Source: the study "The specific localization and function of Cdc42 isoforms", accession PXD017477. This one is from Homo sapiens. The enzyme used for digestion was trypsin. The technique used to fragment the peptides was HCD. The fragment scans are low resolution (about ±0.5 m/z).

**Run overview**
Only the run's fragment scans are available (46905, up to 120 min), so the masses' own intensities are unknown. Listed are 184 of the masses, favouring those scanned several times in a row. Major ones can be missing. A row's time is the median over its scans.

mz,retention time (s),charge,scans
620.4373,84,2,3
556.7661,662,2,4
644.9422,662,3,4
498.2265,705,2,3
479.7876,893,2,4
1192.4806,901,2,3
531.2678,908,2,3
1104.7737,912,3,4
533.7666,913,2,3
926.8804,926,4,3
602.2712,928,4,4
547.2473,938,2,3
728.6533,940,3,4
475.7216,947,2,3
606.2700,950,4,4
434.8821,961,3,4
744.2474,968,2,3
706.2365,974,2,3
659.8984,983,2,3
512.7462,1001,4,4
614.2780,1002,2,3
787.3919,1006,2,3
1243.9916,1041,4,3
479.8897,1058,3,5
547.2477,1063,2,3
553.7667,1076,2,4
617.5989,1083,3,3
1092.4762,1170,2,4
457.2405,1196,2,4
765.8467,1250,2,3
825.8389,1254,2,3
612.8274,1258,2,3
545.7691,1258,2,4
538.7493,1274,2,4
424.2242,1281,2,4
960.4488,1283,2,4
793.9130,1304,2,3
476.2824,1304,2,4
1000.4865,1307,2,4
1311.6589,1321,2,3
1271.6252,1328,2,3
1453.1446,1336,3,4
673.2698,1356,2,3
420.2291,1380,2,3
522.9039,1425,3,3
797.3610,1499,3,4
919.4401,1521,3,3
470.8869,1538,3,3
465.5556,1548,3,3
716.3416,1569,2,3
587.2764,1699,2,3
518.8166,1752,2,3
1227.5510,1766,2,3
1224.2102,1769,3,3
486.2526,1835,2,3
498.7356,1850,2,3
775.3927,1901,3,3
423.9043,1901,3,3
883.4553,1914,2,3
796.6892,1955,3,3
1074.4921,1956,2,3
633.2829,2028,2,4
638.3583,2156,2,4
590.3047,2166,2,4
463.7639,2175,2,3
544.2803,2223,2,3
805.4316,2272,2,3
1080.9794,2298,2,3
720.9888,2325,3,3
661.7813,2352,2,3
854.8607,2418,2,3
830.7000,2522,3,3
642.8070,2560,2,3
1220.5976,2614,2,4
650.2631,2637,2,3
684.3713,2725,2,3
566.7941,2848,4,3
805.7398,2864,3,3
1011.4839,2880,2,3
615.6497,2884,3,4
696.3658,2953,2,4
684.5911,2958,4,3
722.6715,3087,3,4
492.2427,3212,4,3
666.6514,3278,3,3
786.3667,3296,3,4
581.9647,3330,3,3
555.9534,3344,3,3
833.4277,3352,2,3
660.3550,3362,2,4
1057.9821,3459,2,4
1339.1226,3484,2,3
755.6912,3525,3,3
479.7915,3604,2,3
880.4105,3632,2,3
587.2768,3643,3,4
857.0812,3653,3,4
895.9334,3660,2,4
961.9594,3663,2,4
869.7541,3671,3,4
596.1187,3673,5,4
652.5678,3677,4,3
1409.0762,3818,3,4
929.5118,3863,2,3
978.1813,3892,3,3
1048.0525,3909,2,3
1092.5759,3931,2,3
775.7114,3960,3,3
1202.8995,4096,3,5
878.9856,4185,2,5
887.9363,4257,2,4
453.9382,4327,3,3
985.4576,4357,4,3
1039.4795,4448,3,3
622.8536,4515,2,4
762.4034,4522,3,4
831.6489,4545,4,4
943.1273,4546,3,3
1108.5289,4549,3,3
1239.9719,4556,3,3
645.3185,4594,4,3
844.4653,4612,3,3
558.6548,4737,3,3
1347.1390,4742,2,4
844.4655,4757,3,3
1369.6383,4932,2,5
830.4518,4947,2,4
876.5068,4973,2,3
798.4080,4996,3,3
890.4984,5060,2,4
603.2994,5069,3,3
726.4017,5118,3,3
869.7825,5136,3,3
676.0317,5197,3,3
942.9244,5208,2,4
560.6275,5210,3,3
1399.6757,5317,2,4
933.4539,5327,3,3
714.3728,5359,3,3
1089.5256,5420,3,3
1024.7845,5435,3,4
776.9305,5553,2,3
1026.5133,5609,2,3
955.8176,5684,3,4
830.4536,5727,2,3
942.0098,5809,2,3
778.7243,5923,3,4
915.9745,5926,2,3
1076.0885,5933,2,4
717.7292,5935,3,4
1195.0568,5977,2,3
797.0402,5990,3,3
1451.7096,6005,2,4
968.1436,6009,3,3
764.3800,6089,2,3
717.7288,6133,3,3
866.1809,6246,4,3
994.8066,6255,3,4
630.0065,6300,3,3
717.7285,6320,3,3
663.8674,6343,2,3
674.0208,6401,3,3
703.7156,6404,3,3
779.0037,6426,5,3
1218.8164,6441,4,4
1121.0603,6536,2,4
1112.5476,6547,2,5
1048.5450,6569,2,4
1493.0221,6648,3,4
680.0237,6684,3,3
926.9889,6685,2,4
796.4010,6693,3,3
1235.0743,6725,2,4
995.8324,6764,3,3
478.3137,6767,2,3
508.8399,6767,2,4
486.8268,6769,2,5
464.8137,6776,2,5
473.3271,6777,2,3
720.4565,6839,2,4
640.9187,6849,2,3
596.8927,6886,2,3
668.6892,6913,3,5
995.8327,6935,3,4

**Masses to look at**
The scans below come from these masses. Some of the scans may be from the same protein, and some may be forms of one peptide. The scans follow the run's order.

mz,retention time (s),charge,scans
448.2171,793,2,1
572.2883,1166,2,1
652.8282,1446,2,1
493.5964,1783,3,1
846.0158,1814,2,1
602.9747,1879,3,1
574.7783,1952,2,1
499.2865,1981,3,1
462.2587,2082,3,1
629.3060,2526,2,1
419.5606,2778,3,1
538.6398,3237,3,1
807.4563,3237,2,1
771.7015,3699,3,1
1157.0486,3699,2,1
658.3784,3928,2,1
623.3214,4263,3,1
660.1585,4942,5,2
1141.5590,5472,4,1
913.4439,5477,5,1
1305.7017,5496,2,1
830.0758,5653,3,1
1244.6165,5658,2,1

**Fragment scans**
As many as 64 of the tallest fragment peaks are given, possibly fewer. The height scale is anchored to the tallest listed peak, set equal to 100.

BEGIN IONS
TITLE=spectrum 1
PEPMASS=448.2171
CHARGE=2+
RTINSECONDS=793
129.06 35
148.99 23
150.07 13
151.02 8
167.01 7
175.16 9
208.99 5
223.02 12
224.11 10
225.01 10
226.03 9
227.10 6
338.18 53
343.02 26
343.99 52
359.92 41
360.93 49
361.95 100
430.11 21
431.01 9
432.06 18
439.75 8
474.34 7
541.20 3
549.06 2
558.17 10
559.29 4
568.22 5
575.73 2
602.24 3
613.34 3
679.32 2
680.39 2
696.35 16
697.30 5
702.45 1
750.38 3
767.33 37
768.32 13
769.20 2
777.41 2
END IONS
Proposed peptide: KAQDDYR (99%)
Protein: Ras GTPase-activating-like protein IQGAP3 (IQGAP3, Q86VI3)
Peak annotations: 175.16 (y1), 338.18 (y2), 568.22 (y4), 696.35 (y5), 767.33 (y6), 558.17 (b5), 679.32 (y5-NH3), 750.38 (y6-NH3), 541.20 (b5-NH3), 559.29 (b5 isotope), 697.30 (y5 isotope), 768.32 (y6 isotope)

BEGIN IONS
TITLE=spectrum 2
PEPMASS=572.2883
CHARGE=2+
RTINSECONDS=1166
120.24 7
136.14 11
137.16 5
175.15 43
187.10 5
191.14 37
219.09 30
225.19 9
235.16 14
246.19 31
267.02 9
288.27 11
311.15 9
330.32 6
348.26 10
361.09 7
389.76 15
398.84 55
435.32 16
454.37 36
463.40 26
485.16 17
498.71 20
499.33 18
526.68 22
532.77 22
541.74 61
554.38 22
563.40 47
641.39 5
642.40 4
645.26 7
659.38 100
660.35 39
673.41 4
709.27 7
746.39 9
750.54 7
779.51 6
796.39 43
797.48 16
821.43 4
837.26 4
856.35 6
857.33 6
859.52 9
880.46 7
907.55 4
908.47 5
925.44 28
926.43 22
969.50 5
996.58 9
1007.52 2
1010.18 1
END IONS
Proposed peptide: FAEHSHFLR (99%)
Protein: Ras GTPase-activating-like protein IQGAP3 (IQGAP3, Q86VI3)
Peak annotations: 175.15 (y1), 288.27 (y2), 435.32 (y3), 659.38 (y5), 796.39 (y6), 398.84 (y6 2+), 925.44 (y7), 463.40 (y7 2+), 996.58 (y8), 498.71 (y8 2+), 219.09 (b2), 348.26 (b3), 485.16 (b4), 709.27 (b6), 856.35 (b7), 969.50 (b8), 641.39 (y5-H2O), 779.51 (y6-NH3), 389.76 (y6-H2O 2+), 907.55 (y7-H2O), 908.47 (y7-NH3), 454.37 (y7-H2O 2+), 191.14 (a2), 563.40 (precursor-H2O 2+), 660.35 (y5 isotope), 797.48 (y6 isotope)

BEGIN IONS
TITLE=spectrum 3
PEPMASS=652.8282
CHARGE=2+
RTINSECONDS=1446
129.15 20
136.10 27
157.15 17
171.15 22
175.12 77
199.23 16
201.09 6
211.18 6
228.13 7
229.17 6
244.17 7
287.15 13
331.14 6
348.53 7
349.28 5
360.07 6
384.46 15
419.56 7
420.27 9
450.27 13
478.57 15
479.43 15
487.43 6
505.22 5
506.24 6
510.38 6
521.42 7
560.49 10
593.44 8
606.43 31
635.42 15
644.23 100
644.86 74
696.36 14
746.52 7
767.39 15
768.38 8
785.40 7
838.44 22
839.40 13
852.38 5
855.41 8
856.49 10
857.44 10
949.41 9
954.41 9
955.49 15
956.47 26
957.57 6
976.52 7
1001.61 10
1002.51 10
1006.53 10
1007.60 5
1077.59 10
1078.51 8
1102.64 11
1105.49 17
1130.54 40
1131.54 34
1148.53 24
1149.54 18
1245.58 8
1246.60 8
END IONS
Proposed peptide: RAAGPGWAAYER (99%)
Protein: Ras GTPase-activating-like protein IQGAP3 (IQGAP3, Q86VI3)
Peak annotations: 175.12 (y1), 852.38 (y7), 949.41 (y8), 1006.53 (y9), 1077.59 (y10), 1148.53 (y11), 228.13 (b2), 510.38 (b6), 696.36 (b7), 767.39 (b8), 838.44 (b9), 1001.61 (b10), 1130.54 (b11), 157.15 (y1-H2O), 287.15 (y2-NH3), 450.27 (y3-NH3), 211.18 (b2-NH3), 129.15 (a1), 644.23 (precursor-H2O 2+), 136.10 (Imm-Y), 768.38 (b8 isotope), 839.40 (b9 isotope), 1007.60 (y9 isotope), 1078.51 (y10 isotope), 1131.54 (b11 isotope), 1149.54 (y11 isotope)

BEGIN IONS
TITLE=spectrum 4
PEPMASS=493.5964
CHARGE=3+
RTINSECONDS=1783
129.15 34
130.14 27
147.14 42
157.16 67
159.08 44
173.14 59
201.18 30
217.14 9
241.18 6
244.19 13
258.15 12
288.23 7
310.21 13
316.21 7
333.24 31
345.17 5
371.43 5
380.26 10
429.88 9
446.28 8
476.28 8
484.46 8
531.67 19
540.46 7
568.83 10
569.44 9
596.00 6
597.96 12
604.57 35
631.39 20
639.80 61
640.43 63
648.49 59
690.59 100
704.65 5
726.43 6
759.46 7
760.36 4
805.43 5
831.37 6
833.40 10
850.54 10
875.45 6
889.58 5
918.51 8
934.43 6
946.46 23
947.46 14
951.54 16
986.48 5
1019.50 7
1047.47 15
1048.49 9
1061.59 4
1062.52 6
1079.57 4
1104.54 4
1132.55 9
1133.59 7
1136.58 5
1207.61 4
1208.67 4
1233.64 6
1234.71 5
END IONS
Proposed peptide: VTAAYDRQQLWK (99%)
Protein: Ras GTPase-activating-like protein IQGAP3 (IQGAP3, Q86VI3)
Peak annotations: 147.14 (y1), 333.24 (y2), 446.28 (y3), 429.88 (y6 2+), 1136.58 (y8), 568.83 (y8 2+), 1207.61 (y9), 604.57 (y9 2+), 639.80 (y10 2+), 690.59 (y11 2+), 201.18 (b2), 129.15 (y1-H2O), 316.21 (y2-NH3), 759.46 (b7-H2O), 380.26 (b7-H2O 2+), 173.14 (a2), 244.19 (a3), 159.08 (Imm-W)

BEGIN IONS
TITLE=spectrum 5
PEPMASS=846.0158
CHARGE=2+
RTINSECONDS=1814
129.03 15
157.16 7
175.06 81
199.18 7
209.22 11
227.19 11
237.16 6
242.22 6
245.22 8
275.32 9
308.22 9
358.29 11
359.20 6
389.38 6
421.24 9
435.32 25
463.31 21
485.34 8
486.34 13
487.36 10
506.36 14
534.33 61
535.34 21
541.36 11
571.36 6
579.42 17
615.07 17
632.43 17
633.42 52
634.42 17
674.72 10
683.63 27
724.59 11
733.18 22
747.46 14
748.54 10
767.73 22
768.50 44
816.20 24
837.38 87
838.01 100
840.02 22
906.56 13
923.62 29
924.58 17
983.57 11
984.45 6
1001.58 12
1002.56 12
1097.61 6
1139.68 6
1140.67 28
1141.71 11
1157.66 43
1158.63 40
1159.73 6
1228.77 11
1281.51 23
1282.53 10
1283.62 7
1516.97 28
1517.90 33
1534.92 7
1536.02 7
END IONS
Proposed peptide: ILVHAPHPPLSVVRR (90%)
Protein: Ras GTPase-activating-like protein IQGAP3 (IQGAP3, Q86VI3)
Peak annotations: 175.06 (y1), 923.62 (y8), 1157.66 (y10), 579.42 (y10 2+), 1228.77 (y11), 615.07 (y11 2+), 683.63 (y12 2+), 733.18 (y13 2+), 227.19 (b2), 463.31 (b4), 534.33 (b5), 768.50 (b7), 1516.97 (b14), 157.16 (y1-H2O), 906.56 (y8-NH3), 1139.68 (y10-H2O), 1140.67 (y10-NH3), 209.22 (b2-H2O), 308.22 (b3-H2O), 199.18 (a2), 435.32 (a4), 506.36 (a5), 837.38 (precursor-H2O 2+), 535.34 (b5 isotope), 924.58 (y8 isotope), 1141.71 (y10-NH3 isotope), 1517.90 (b14 isotope)

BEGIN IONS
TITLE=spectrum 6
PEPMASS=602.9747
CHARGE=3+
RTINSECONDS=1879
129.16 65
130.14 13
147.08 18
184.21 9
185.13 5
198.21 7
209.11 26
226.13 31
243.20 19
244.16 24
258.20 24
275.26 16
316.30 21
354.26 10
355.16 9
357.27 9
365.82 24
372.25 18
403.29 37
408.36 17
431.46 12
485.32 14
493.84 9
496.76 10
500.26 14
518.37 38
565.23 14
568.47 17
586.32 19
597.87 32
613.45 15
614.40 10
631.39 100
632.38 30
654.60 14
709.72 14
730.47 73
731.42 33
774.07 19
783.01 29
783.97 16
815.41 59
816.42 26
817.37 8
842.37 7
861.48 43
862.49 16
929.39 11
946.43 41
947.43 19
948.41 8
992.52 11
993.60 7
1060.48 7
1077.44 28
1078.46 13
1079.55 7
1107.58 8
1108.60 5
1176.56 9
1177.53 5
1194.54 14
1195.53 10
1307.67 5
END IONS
Proposed peptide: NKEQLSDMMVLDKQK (99%)
Protein: Ras GTPase-activating-like protein IQGAP3 (IQGAP3, Q86VI3)
Peak annotations: 147.08 (y1), 275.26 (y2), 403.29 (y3), 518.37 (y4), 631.39 (y5), 316.30 (y5 2+), 730.47 (y6), 365.82 (y6 2+), 861.48 (y7), 431.46 (y7 2+), 992.52 (y8), 496.76 (y8 2+), 1107.58 (y9), 1194.54 (y10), 597.87 (y10 2+), 1307.67 (y11), 654.60 (y11 2+), 783.01 (y13 2+), 565.23 (y14 3+), 243.20 (b2), 372.25 (b3), 500.26 (b4), 613.45 (b5), 815.41 (b7), 408.36 (b7 2+), 946.43 (b8), 1077.44 (b9), 1176.56 (b10), 129.16 (y1-H2O), 258.20 (y2-NH3), 774.07 (y13-H2O 2+), 226.13 (b2-NH3), 354.26 (b3-H2O), 929.39 (b8-NH3), 1060.48 (b9-NH3), 632.38 (y5 isotope), 731.42 (y6 isotope), 816.42 (b7 isotope), 862.49 (y7 isotope), 947.43 (b8 isotope), 993.60 (y8 isotope), 1078.46 (b9 isotope), 1108.60 (y9 isotope), 1195.53 (y10 isotope)

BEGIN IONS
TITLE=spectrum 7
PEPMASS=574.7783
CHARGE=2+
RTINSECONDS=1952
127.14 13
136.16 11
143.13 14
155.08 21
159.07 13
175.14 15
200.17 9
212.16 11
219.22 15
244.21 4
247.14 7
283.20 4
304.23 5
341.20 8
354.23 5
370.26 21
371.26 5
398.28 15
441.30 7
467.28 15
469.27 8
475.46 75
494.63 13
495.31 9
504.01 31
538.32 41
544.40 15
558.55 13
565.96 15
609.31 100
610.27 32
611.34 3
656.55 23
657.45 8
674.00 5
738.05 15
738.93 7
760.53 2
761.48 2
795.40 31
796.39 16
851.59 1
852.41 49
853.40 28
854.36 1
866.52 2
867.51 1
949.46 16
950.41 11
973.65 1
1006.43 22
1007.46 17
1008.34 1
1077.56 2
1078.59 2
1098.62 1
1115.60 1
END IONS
Against scan 3, this peptide measures about 156.10 Da lighter. The peaks in common include that scan's y1, y7, y8, y9 and y10. Shifted by that mass: scan 3's b6 to 354.23 (b5 here), b8 to 611.34 (b7 here).
Proposed peptide: AAGPGWAAYER (99%)
Protein: Ras GTPase-activating-like protein IQGAP3 (IQGAP3, Q86VI3)
Peak annotations: 175.14 (y1), 304.23 (y2), 467.28 (y3), 538.32 (y4), 609.31 (y5), 795.40 (y6), 398.28 (y6 2+), 852.41 (y7), 949.46 (y8), 475.46 (y8 2+), 1006.43 (y9), 504.01 (y9 2+), 1077.56 (y10), 143.13 (b2), 200.17 (b3), 354.23 (b5), 611.34 (b7), 565.96 (precursor-H2O 2+), 136.16 (Imm-Y), 159.07 (Imm-W), 610.27 (y5 isotope), 796.39 (y6 isotope), 853.40 (y7 isotope), 950.41 (y8 isotope), 1007.46 (y9 isotope)

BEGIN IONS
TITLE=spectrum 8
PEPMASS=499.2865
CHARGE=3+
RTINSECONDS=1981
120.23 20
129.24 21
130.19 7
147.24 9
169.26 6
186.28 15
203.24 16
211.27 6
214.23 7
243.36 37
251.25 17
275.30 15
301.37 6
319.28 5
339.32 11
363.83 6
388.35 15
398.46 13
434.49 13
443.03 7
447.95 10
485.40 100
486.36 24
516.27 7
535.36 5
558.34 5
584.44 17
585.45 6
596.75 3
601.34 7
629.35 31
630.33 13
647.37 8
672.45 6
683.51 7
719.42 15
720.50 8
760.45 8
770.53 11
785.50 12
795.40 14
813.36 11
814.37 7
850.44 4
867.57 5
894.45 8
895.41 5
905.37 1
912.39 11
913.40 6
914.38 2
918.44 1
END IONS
Proposed peptide: LGHCFAPSVVPLKK (90%)
Protein: Ras GTPase-activating-like protein IQGAP3 (IQGAP3, Q86VI3)
Peak annotations: 147.24 (y1), 275.30 (y2), 388.35 (y3), 485.40 (y4), 243.36 (y4 2+), 584.44 (y5), 683.51 (y6), 770.53 (y7), 867.57 (y8), 434.49 (y8 2+), 558.34 (b5), 629.35 (b6), 363.83 (b7 2+), 813.36 (b8), 912.39 (b9), 795.40 (b8-H2O), 398.46 (b8-H2O 2+), 894.45 (b9-H2O), 447.95 (b9-H2O 2+), 601.34 (a6), 120.23 (Imm-F), 486.36 (y4 isotope), 585.45 (y5 isotope), 630.33 (b6 isotope), 814.37 (b8 isotope), 895.41 (b9-H2O isotope), 913.40 (b9 isotope)

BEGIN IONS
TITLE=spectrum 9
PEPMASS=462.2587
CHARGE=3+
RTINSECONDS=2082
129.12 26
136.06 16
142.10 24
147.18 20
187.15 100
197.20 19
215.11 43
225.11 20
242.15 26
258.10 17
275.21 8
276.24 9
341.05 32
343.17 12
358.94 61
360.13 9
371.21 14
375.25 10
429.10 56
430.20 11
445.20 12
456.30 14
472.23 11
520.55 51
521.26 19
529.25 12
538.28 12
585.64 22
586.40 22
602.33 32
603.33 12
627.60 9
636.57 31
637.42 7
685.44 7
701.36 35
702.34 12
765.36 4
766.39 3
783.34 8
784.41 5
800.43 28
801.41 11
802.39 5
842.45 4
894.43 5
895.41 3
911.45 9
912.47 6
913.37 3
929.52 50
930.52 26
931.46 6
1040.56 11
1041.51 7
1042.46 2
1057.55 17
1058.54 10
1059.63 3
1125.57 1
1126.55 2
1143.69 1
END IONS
Proposed peptide: ITLQEVVSHCKK (90%)
Protein: Ras GTPase-activating-like protein IQGAP3 (IQGAP3, Q86VI3)
Peak annotations: 147.18 (y1), 275.21 (y2), 602.33 (y5), 701.36 (y6), 800.43 (y7), 929.52 (y8), 1057.55 (y9), 529.25 (y9 2+), 585.64 (y10 2+), 636.57 (y11 2+), 215.11 (b2), 456.30 (b4), 129.12 (y1-H2O), 911.45 (y8-H2O), 1040.56 (y9-NH3), 627.60 (y11-H2O 2+), 197.20 (b2-H2O), 187.15 (a2), 603.33 (y5 isotope), 702.34 (y6 isotope), 801.41 (y7 isotope), 930.52 (y8 isotope), 1041.51 (y9-NH3 isotope), 1058.54 (y9 isotope)

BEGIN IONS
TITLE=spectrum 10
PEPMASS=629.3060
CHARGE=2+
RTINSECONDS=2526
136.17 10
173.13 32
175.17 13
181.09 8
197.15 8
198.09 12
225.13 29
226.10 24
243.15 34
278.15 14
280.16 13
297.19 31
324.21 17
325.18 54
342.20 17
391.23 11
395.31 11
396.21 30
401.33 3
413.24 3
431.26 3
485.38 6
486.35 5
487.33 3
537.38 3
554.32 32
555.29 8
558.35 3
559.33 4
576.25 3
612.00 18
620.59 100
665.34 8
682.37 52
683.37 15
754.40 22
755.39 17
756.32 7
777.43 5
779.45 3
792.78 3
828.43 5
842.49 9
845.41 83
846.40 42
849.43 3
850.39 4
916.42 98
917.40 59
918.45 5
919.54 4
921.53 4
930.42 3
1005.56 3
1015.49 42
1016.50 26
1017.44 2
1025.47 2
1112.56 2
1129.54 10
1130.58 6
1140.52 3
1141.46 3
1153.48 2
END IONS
Proposed peptide: QNVAYQYLCR (90%)
Protein: Ras GTPase-activating-like protein IQGAP3 (IQGAP3, Q86VI3)
Peak annotations: 175.17 (y1), 278.15 (y2), 391.23 (y3), 554.32 (y4), 682.37 (y5), 845.41 (y6), 916.42 (y7), 1015.49 (y8), 1129.54 (y9), 243.15 (b2), 342.20 (b3), 413.24 (b4), 576.25 (b5), 665.34 (y5-NH3), 828.43 (y6-NH3), 1112.56 (y9-NH3), 225.13 (b2-H2O), 324.21 (b3-H2O), 325.18 (b3-NH3), 395.31 (b4-H2O), 396.21 (b4-NH3), 558.35 (b5-H2O), 559.33 (b5-NH3), 849.43 (b7-H2O), 850.39 (b7-NH3), 620.59 (precursor-H2O 2+), 136.17 (Imm-Y), 555.29 (y4 isotope), 683.37 (y5 isotope), 846.40 (y6 isotope), 917.40 (y7 isotope), 1016.50 (y8 isotope), 1130.58 (y9 isotope)

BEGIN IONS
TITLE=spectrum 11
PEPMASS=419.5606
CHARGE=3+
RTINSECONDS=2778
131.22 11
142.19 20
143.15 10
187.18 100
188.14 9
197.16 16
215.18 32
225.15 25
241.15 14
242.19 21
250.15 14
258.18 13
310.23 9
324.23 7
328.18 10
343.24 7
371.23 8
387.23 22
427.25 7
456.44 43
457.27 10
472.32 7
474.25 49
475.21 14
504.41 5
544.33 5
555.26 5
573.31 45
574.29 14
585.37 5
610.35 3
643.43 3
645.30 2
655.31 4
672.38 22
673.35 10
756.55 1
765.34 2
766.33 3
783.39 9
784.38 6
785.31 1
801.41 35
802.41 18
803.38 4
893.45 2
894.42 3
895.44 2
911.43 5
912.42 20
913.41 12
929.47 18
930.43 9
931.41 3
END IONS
Compared with scan 9, the neutral mass is about 128.09 Da lighter. Recurring here: scan 9's b2. Shifted by that mass: scan 9's y5 to 474.25 (y4 here), y6 to 573.31 (y5 here), y7 to 672.38 (y6 here), y8 to 801.41 (y7 here), y9 to 929.47 (y8 here).
Proposed peptide: ITLQEVVSHCK (90%)
Protein: Ras GTPase-activating-like protein IQGAP3 (IQGAP3, Q86VI3)
Peak annotations: 250.15 (y2), 387.23 (y3), 474.25 (y4), 573.31 (y5), 672.38 (y6), 225.15 (y6 3+), 801.41 (y7), 929.47 (y8), 215.18 (b2), 585.37 (b5), 504.41 (b9 2+), 555.26 (y5-H2O), 655.31 (y6-NH3), 911.43 (y8-H2O), 912.42 (y8-NH3), 197.16 (b2-H2O), 310.23 (b3-H2O), 187.18 (a2), 456.44 (b4 or y8-H2O 2+), 783.39 (b7 or y7-H2O), 475.21 (y4 isotope), 574.29 (y5 isotope), 673.35 (y6 isotope), 802.41 (y7 isotope), 913.41 (y8-NH3 isotope), 930.43 (y8 isotope)

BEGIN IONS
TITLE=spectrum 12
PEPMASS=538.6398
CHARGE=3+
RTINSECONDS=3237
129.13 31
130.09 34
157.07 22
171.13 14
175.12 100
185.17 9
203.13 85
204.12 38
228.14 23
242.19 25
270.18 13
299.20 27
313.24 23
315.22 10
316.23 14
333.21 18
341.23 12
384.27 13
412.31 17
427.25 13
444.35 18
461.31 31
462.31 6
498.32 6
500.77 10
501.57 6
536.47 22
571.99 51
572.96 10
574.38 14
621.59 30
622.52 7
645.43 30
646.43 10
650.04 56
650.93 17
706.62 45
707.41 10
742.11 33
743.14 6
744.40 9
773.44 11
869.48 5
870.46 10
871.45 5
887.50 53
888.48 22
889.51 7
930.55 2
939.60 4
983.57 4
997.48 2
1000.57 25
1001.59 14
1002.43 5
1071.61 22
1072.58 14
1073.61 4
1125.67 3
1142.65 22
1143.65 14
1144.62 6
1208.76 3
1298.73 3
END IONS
Proposed peptide: MALGVAAINQAIKEGK (99%)
Protein: Ras GTPase-activating-like protein IQGAP3 (IQGAP3, Q86VI3)
Peak annotations: 204.12 (y2), 333.21 (y3), 461.31 (y4), 574.38 (y5), 645.43 (y6), 773.44 (y7), 887.50 (y8), 1000.57 (y9), 500.77 (y9 2+), 1071.61 (y10), 536.47 (y10 2+), 1142.65 (y11), 571.99 (y11 2+), 621.59 (y12 2+), 1298.73 (y13), 650.04 (y13 2+), 706.62 (y14 2+), 742.11 (y15 2+), 203.13 (b2), 316.23 (b3), 129.13 (y1-H2O), 130.09 (y1-NH3), 315.22 (y3-H2O), 869.48 (y8-H2O), 870.46 (y8-NH3), 983.57 (y9-NH3), 185.17 (b2-H2O), 412.31 (b9-H2O 2+), 175.12 (a2), 444.35 (y8 2+ or y4-NH3), 462.31 (y4 isotope), 646.43 (y6 isotope), 871.45 (y8-NH3 isotope), 888.48 (y8 isotope), 1001.59 (y9 isotope), 1072.58 (y10 isotope), 1143.65 (y11 isotope)

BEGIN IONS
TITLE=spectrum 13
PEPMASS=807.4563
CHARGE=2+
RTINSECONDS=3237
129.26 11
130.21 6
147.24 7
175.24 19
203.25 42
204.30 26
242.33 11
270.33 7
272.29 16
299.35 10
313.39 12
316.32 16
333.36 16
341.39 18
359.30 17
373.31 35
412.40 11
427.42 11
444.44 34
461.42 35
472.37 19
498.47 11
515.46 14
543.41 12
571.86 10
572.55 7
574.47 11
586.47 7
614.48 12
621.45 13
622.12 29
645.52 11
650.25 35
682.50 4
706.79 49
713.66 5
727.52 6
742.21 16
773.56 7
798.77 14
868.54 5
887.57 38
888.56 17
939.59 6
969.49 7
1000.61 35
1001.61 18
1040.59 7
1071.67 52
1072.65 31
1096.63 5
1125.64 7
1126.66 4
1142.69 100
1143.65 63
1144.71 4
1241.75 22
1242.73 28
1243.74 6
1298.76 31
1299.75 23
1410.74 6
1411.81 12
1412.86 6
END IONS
The same neutral mass as scan 12, in a different charge state and at about the same time. The peaks in common include scan 12's y10, y11, y11 2+, y12 2+, y13, y13 2+, y14 2+ and y15 2+.
Proposed peptide: MALGVAAINQAIKEGK (99%)
Protein: Ras GTPase-activating-like protein IQGAP3 (IQGAP3, Q86VI3)
Peak annotations: 147.24 (y1), 333.36 (y3), 461.42 (y4), 574.47 (y5), 645.52 (y6), 773.56 (y7), 887.57 (y8), 444.44 (y8 2+), 1000.61 (y9), 1071.67 (y10), 1142.69 (y11), 571.86 (y11 2+), 1241.75 (y12), 621.45 (y12 2+), 1298.76 (y13), 650.25 (y13 2+), 1411.81 (y14), 706.79 (y14 2+), 742.21 (y15 2+), 203.25 (b2), 316.32 (b3), 373.31 (b4), 472.37 (b5), 543.41 (b6), 614.48 (b7), 727.52 (b8), 969.49 (b10), 1040.59 (b11), 1410.74 (b14), 129.26 (y1-H2O), 175.24 (a2), 515.46 (a6), 586.47 (a7), 798.77 (precursor-H2O 2+), 888.56 (y8 isotope), 1001.61 (y9 isotope), 1072.65 (y10 isotope), 1143.65 (y11 isotope), 1299.75 (y13 isotope), 1412.86 (y14 isotope)

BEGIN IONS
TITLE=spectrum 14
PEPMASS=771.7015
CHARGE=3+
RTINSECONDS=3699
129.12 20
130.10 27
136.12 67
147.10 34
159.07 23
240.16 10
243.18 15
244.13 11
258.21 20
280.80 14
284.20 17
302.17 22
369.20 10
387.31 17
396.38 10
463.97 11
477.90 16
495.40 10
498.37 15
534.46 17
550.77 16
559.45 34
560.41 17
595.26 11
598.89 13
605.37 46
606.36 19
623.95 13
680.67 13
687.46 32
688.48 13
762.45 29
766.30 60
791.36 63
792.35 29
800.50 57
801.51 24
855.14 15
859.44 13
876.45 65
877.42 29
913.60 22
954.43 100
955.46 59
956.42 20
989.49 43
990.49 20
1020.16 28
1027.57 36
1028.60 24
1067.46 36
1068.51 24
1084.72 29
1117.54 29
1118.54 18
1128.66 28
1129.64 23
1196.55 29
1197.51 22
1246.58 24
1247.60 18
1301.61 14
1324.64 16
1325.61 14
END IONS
Proposed peptide: RDFADWYLEQLNSDREQK (99%)
Protein: Ras GTPase-activating-like protein IQGAP3 (IQGAP3, Q86VI3)
Peak annotations: 147.10 (y1), 280.80 (y4 2+), 762.45 (y6), 876.45 (y7), 989.49 (y8), 495.40 (y8 2+), 1117.54 (y9), 559.45 (y9 2+), 1246.58 (y10), 623.95 (y10 2+), 855.14 (y13 2+), 605.37 (b5), 791.36 (b6), 396.38 (b6 2+), 954.43 (b7), 477.90 (b7 2+), 1067.46 (b8), 534.46 (b8 2+), 1196.55 (b9), 598.89 (b9 2+), 1324.64 (b10), 1020.16 (b16 2+), 130.10 (y1-NH3), 859.44 (y7-NH3), 129.12 (a1 or y1-H2O), 680.67 (y11 2+ or b16 3+), 136.12 (Imm-Y), 159.07 (Imm-W), 606.36 (b5 isotope), 792.35 (b6 isotope), 990.49 (y8 isotope), 1068.51 (b8 isotope), 1118.54 (y9 isotope), 1197.51 (b9 isotope), 1247.60 (y10 isotope), 1325.61 (b10 isotope)

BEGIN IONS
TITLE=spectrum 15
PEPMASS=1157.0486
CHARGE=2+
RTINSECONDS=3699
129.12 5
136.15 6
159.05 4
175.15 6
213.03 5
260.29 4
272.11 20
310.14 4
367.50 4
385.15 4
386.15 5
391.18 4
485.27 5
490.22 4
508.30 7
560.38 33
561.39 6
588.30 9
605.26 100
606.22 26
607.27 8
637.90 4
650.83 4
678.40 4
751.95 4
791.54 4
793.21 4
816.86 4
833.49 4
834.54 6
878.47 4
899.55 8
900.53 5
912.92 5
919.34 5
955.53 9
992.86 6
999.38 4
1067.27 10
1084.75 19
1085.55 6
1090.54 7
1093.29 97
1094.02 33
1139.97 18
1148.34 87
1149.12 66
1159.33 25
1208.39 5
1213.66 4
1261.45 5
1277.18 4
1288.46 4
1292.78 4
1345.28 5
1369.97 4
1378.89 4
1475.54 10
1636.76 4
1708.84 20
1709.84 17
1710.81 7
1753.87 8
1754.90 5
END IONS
Proposed peptide: RDFADWYLEQLNSDREQK (90%)
Protein: Ras GTPase-activating-like protein IQGAP3 (IQGAP3, Q86VI3)
Peak annotations: 560.38 (y4), 1708.84 (y13), 272.11 (b2), 490.22 (b4), 605.26 (b5), 1753.87 (b14), 955.53 (b15 2+), 386.15 (y3-H2O), 588.30 (b5-NH3), 391.18 (a3), 1148.34 (precursor-H2O 2+), 136.15 (Imm-Y), 159.05 (Imm-W), 561.39 (y4 isotope), 606.22 (b5 isotope), 1709.84 (y13 isotope), 1754.90 (b14 isotope)

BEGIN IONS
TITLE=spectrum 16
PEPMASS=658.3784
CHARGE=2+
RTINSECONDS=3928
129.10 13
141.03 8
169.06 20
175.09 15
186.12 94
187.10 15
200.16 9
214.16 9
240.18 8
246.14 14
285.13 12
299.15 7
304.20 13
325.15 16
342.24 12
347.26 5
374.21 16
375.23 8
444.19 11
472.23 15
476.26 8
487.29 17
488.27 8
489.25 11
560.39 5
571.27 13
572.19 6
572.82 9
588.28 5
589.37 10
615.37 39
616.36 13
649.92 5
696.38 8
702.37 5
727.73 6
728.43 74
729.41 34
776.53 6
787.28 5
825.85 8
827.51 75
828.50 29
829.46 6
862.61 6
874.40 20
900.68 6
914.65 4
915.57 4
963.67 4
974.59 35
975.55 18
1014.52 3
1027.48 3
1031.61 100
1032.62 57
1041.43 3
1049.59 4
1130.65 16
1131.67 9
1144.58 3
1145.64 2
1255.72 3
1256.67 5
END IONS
Proposed peptide: ANVGFVIQLQAR (99%)
Protein: Ras GTPase-activating-like protein IQGAP3 (IQGAP3, Q86VI3)
Peak annotations: 175.09 (y1), 246.14 (y2), 374.21 (y3), 487.29 (y4), 615.37 (y5), 728.43 (y6), 827.51 (y7), 974.59 (y8), 1031.61 (y9), 1130.65 (y10), 186.12 (b2), 285.13 (b3), 342.24 (b4), 489.25 (b5), 588.28 (b6), 829.46 (b8), 1014.52 (y9-NH3), 169.06 (b2-NH3), 325.15 (b4-NH3), 472.23 (b5-NH3), 571.27 (b6-NH3), 560.39 (a6), 572.19 (b6-NH3 isotope), 616.36 (y5 isotope), 729.41 (y6 isotope), 828.50 (y7 isotope), 975.55 (y8 isotope), 1032.62 (y9 isotope), 1131.67 (y10 isotope)

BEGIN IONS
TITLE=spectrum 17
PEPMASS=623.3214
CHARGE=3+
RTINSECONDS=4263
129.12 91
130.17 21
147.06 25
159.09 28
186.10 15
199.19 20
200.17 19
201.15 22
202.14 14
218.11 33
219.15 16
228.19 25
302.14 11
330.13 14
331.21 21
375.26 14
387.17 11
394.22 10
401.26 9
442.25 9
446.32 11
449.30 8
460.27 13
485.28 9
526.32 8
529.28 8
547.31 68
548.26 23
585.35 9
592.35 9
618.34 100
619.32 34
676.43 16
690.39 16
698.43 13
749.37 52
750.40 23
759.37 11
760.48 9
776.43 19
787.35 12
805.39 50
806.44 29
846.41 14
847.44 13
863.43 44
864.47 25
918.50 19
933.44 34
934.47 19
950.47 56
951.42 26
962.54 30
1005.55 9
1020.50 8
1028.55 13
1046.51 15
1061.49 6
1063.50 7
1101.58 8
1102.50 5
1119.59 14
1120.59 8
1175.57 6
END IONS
Proposed peptide: VKFTAEELSNMASELAK (99%)
Protein: Ras GTPase-activating-like protein IQGAP3 (IQGAP3, Q86VI3)
Peak annotations: 147.06 (y1), 218.11 (y2), 331.21 (y3), 460.27 (y4), 618.34 (y6), 749.37 (y7), 863.43 (y8), 950.47 (y9), 1063.50 (y10), 228.19 (b2), 375.26 (b3), 676.43 (b6), 805.39 (b7), 918.50 (b8), 1005.55 (b9), 1119.59 (b10), 129.12 (y1-H2O), 201.15 (y2-NH3), 442.25 (y4-H2O), 846.41 (y8-NH3), 933.44 (y9-NH3), 1046.51 (y10-NH3), 1175.57 (y11-NH3), 787.35 (b7-H2O), 1101.58 (b10-H2O), 529.28 (b5-H2O or y5-H2O), 547.31 (y5 or b5), 619.32 (y6 isotope), 750.40 (y7 isotope), 806.44 (b7 isotope), 864.47 (y8 isotope), 934.47 (y9-NH3 isotope), 951.42 (y9 isotope), 1120.59 (b10 isotope)

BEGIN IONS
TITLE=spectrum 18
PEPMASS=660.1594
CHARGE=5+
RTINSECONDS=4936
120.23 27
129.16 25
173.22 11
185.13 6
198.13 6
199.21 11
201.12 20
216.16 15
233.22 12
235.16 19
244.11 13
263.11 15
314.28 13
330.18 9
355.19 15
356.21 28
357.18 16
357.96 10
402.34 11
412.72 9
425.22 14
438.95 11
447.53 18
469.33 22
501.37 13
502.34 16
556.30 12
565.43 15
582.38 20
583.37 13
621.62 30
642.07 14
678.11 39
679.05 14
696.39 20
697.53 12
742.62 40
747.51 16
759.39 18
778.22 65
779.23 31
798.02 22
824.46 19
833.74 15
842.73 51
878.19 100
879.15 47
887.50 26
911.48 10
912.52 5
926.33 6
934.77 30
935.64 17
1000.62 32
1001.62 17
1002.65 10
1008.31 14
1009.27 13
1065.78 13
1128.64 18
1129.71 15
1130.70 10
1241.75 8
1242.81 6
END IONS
Proposed peptide: FAHLLNQSQQDFLAEAELLKLQEEVVRK (99%)
Protein: Ras GTPase-activating-like protein IQGAP3 (IQGAP3, Q86VI3)
Peak annotations: 402.34 (y3), 501.37 (y4), 759.39 (y6), 887.50 (y7), 1000.62 (y8), 1128.64 (y9), 1241.75 (y10), 621.62 (y10 2+), 678.11 (y11 2+), 742.62 (y12 2+), 778.22 (y13 2+), 842.73 (y14 2+), 878.19 (y15 2+), 934.77 (y16 2+), 1008.31 (y17 2+), 1065.78 (y18 2+), 356.21 (b3), 469.33 (b4), 235.16 (b4 2+), 582.38 (b5), 696.39 (b6), 824.46 (b7), 412.72 (b7 2+), 911.48 (b8), 642.07 (b11 2+), 129.16 (y1-H2O), 926.33 (y16-NH3 2+), 201.12 (b2-H2O), 912.52 (b8 isotope), 1001.62 (y8 isotope), 1242.81 (y10 isotope)

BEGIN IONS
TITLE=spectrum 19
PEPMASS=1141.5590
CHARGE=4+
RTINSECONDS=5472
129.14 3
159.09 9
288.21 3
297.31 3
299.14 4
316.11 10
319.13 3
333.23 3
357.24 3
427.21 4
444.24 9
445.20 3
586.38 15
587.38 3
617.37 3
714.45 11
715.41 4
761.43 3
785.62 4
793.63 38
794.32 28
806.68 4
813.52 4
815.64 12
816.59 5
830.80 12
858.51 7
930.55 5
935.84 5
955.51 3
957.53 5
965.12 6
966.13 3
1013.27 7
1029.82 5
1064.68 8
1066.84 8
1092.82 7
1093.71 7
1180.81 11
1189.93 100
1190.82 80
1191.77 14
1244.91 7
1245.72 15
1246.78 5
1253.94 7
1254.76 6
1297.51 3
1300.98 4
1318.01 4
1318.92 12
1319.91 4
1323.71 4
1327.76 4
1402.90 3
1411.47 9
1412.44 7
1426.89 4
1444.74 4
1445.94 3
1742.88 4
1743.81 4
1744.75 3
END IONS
Proposed peptide: DGTAYYFHLQTFQGIWEQPPGCPLNTSHLTREEIQSAVTK (90%)
Protein: Ras GTPase-activating-like protein IQGAP3 (IQGAP3, Q86VI3)
Peak annotations: 1092.82 (y20 2+), 1189.93 (y22 2+), 793.63 (y22 3+), 1253.94 (y23 2+), 1318.01 (y24 2+), 1411.47 (y25 2+), 955.51 (b8), 1297.51 (b11), 1444.74 (b12), 815.64 (b14 2+), 1742.88 (b15), 965.12 (b16 2+), 1093.71 (b18 2+), 129.14 (y1-H2O), 858.51 (y8-NH3), 1180.81 (y22-H2O 2+), 159.09 (Imm-W), 1445.94 (b12 isotope), 1743.81 (b15 isotope)

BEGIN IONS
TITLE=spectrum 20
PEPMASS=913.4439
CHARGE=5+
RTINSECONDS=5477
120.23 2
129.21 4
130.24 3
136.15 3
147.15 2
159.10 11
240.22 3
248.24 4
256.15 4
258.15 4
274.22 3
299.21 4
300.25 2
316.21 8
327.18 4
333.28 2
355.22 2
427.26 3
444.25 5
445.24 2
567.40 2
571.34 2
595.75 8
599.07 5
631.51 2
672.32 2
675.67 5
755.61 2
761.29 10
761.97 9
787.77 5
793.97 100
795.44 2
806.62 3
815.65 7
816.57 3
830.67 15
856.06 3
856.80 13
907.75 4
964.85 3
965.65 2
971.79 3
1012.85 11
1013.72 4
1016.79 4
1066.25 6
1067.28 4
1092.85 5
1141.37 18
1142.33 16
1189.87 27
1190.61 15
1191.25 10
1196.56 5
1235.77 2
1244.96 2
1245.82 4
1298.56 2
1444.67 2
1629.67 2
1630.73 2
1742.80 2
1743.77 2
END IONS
The same neutral mass as scan 19, at another charge and at about the same time. Recurring here: that scan's b12, b14 2+, b15, y20 2+ and y22 2+.
Proposed peptide: DGTAYYFHLQTFQGIWEQPPGCPLNTSHLTREEIQSAVTK (90%)
Protein: Ras GTPase-activating-like protein IQGAP3 (IQGAP3, Q86VI3)
Peak annotations: 147.15 (y1), 248.24 (y2), 907.75 (y16 2+), 1012.85 (y18 2+), 1092.85 (y20 2+), 1141.37 (y21 2+), 761.29 (y21 3+), 1189.87 (y22 2+), 274.22 (b3), 1196.56 (b10), 599.07 (b10 2+), 1444.67 (b12), 1629.67 (b14), 815.65 (b14 2+), 1742.80 (b15), 1190.61 (b20 2+), 129.21 (y1-H2O), 256.15 (b3-H2O), 327.18 (b4-H2O), 120.23 (Imm-F), 136.15 (Imm-Y), 159.10 (Imm-W), 1630.73 (b14 isotope)

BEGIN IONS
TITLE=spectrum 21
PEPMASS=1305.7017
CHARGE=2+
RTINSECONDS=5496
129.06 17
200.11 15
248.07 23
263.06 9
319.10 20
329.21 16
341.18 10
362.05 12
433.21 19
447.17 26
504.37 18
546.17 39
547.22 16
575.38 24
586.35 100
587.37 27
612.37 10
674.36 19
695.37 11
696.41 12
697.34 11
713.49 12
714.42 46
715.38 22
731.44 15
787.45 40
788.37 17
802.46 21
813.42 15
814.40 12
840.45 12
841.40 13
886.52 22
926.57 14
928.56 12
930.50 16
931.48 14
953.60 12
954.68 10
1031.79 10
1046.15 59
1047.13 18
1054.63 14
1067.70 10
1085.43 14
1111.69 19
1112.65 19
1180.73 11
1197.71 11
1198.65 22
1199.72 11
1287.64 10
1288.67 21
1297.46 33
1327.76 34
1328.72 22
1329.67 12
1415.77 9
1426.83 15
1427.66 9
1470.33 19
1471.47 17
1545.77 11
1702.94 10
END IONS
Proposed peptide: AQELGLVELLEKEEVQAGVAAANTK (99%)
Protein: Ras GTPase-activating-like protein IQGAP3 (IQGAP3, Q86VI3)
Peak annotations: 248.07 (y2), 362.05 (y3), 433.21 (y4), 504.37 (y5), 575.38 (y6), 674.36 (y7), 731.44 (y8), 802.46 (y9), 930.50 (y10), 1287.64 (y13), 1415.77 (y14), 200.11 (b2), 329.21 (b3), 612.37 (b6), 840.45 (b8), 953.60 (b9), 129.06 (y1-H2O), 713.49 (y8-H2O), 714.42 (y8-NH3), 715.38 (y8-NH3 isotope)

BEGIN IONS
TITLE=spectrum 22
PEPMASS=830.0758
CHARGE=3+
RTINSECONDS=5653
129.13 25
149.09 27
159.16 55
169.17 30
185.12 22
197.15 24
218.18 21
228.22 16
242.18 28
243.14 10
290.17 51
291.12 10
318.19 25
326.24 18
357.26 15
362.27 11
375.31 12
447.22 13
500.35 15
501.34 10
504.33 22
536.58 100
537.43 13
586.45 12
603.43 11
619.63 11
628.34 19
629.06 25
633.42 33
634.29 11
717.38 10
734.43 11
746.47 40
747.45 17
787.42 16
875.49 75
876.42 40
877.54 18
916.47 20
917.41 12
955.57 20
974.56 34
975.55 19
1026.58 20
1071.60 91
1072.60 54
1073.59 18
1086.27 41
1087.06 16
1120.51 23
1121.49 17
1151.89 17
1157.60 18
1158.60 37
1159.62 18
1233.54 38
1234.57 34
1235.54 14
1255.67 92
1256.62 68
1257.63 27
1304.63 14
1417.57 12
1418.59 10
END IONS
Proposed peptide: WMEACLKEELPSPVELEESLR (90%)
Protein: Ras GTPase-activating-like protein IQGAP3 (IQGAP3, Q86VI3)
Peak annotations: 375.31 (y3), 504.33 (y4), 633.42 (y5), 746.47 (y6), 875.49 (y7), 974.56 (y8), 1071.60 (y9), 536.58 (y9 2+), 1158.60 (y10), 1255.67 (y11), 628.34 (y11 2+), 1086.27 (y19 2+), 1151.89 (y20 2+), 318.19 (b2), 447.22 (b3), 734.43 (b6), 1120.51 (b9), 1233.54 (b10), 1417.57 (b12), 1157.60 (b20 2+), 357.26 (y3-H2O), 290.17 (a2), 159.16 (Imm-W), 634.29 (y5 isotope), 747.45 (y6 isotope), 876.42 (y7 isotope), 975.55 (y8 isotope), 1072.60 (y9 isotope), 1121.49 (b9 isotope), 1159.62 (y10 isotope), 1234.57 (b10 isotope), 1256.62 (y11 isotope), 1418.59 (b12 isotope)

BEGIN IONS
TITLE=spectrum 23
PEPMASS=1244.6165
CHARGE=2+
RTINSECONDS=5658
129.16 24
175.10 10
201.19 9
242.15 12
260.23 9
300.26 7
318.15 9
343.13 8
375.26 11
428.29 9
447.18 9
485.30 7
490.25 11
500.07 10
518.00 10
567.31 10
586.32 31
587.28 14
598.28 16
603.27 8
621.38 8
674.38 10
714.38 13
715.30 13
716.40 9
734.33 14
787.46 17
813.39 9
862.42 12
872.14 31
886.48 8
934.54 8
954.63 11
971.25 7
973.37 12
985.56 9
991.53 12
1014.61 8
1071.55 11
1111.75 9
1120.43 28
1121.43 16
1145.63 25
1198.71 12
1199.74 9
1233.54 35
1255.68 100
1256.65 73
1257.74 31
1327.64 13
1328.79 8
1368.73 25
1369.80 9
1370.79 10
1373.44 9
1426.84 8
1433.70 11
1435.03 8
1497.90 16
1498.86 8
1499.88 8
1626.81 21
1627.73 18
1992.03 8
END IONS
The same neutral mass as scan 22, in a different charge state and at about the same time. The peaks in common include that scan's b2, b3, b6, b9, b10, y3, y9 and y11.
Proposed peptide: WMEACLKEELPSPVELEESLR (90%)
Protein: Ras GTPase-activating-like protein IQGAP3 (IQGAP3, Q86VI3)
Peak annotations: 175.10 (y1), 375.26 (y3), 1071.55 (y9), 1255.68 (y11), 1368.73 (y12), 1497.90 (y13), 1626.81 (y14), 934.54 (y16 2+), 318.15 (b2), 447.18 (b3), 621.38 (b5), 734.33 (b6), 862.42 (b7), 991.53 (b8), 1120.43 (b9), 1233.54 (b10), 872.14 (b15 2+), 300.26 (b2-H2O), 500.07 (b4-H2O), 603.27 (b5-H2O), 973.37 (b8-H2O), 490.25 (a4), 1121.43 (b9 isotope), 1256.65 (y11 isotope), 1369.80 (y12 isotope), 1498.86 (y13 isotope), 1627.73 (y14 isotope)

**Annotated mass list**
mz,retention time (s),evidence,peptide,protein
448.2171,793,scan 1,KAQDDYR,IQGAP3
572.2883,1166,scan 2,FAEHSHFLR,IQGAP3
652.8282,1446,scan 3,RAAGPGWAAYER,IQGAP3
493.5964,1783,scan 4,VTAAYDRQQLWK,IQGAP3
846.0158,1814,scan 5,ILVHAPHPPLSVVRR,IQGAP3
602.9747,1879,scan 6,NKEQLSDMMVLDKQK,IQGAP3
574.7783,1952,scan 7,AAGPGWAAYER,IQGAP3
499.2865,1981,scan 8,LGHCFAPSVVPLKK,IQGAP3
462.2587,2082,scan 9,ITLQEVVSHCKK,IQGAP3
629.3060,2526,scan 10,QNVAYQYLCR,IQGAP3
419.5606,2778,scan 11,ITLQEVVSHCK,IQGAP3
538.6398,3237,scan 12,MALGVAAINQAIKEGK,IQGAP3
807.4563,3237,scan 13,MALGVAAINQAIKEGK,IQGAP3
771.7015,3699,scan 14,RDFADWYLEQLNSDREQK,IQGAP3
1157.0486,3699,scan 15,RDFADWYLEQLNSDREQK,IQGAP3
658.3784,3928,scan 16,ANVGFVIQLQAR,IQGAP3
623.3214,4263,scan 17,VKFTAEELSNMASELAK,IQGAP3
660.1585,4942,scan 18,FAHLLNQSQQDFLAEAELLKLQEEVVRK,IQGAP3
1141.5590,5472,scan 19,DGTAYYFHLQTFQGIWEQPPGCPLNTSHLTREEIQSAVTK,IQGAP3
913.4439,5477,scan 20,DGTAYYFHLQTFQGIWEQPPGCPLNTSHLTREEIQSAVTK,IQGAP3
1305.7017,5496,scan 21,AQELGLVELLEKEEVQAGVAAANTK,IQGAP3
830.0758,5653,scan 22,WMEACLKEELPSPVELEESLR,IQGAP3
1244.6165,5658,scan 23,WMEACLKEELPSPVELEESLR,IQGAP3

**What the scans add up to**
- Scans 1, 2, 3, 4, 5, 6, 7, 8, 9, 10, 11, 12, 13, 14, 15, 16, 17, 18, 19, 20, 21, 22 and 23: 19 peptides of Ras GTPase-activating-like protein IQGAP3 (IQGAP3, Q86VI3). These scans cover residues 4-15, 27-36, 43-63, 71-84, 165-181, 328-370, 609-624, 677-740, 750-758, 835-884, 910-921 and 926-940 of its 1631 residues.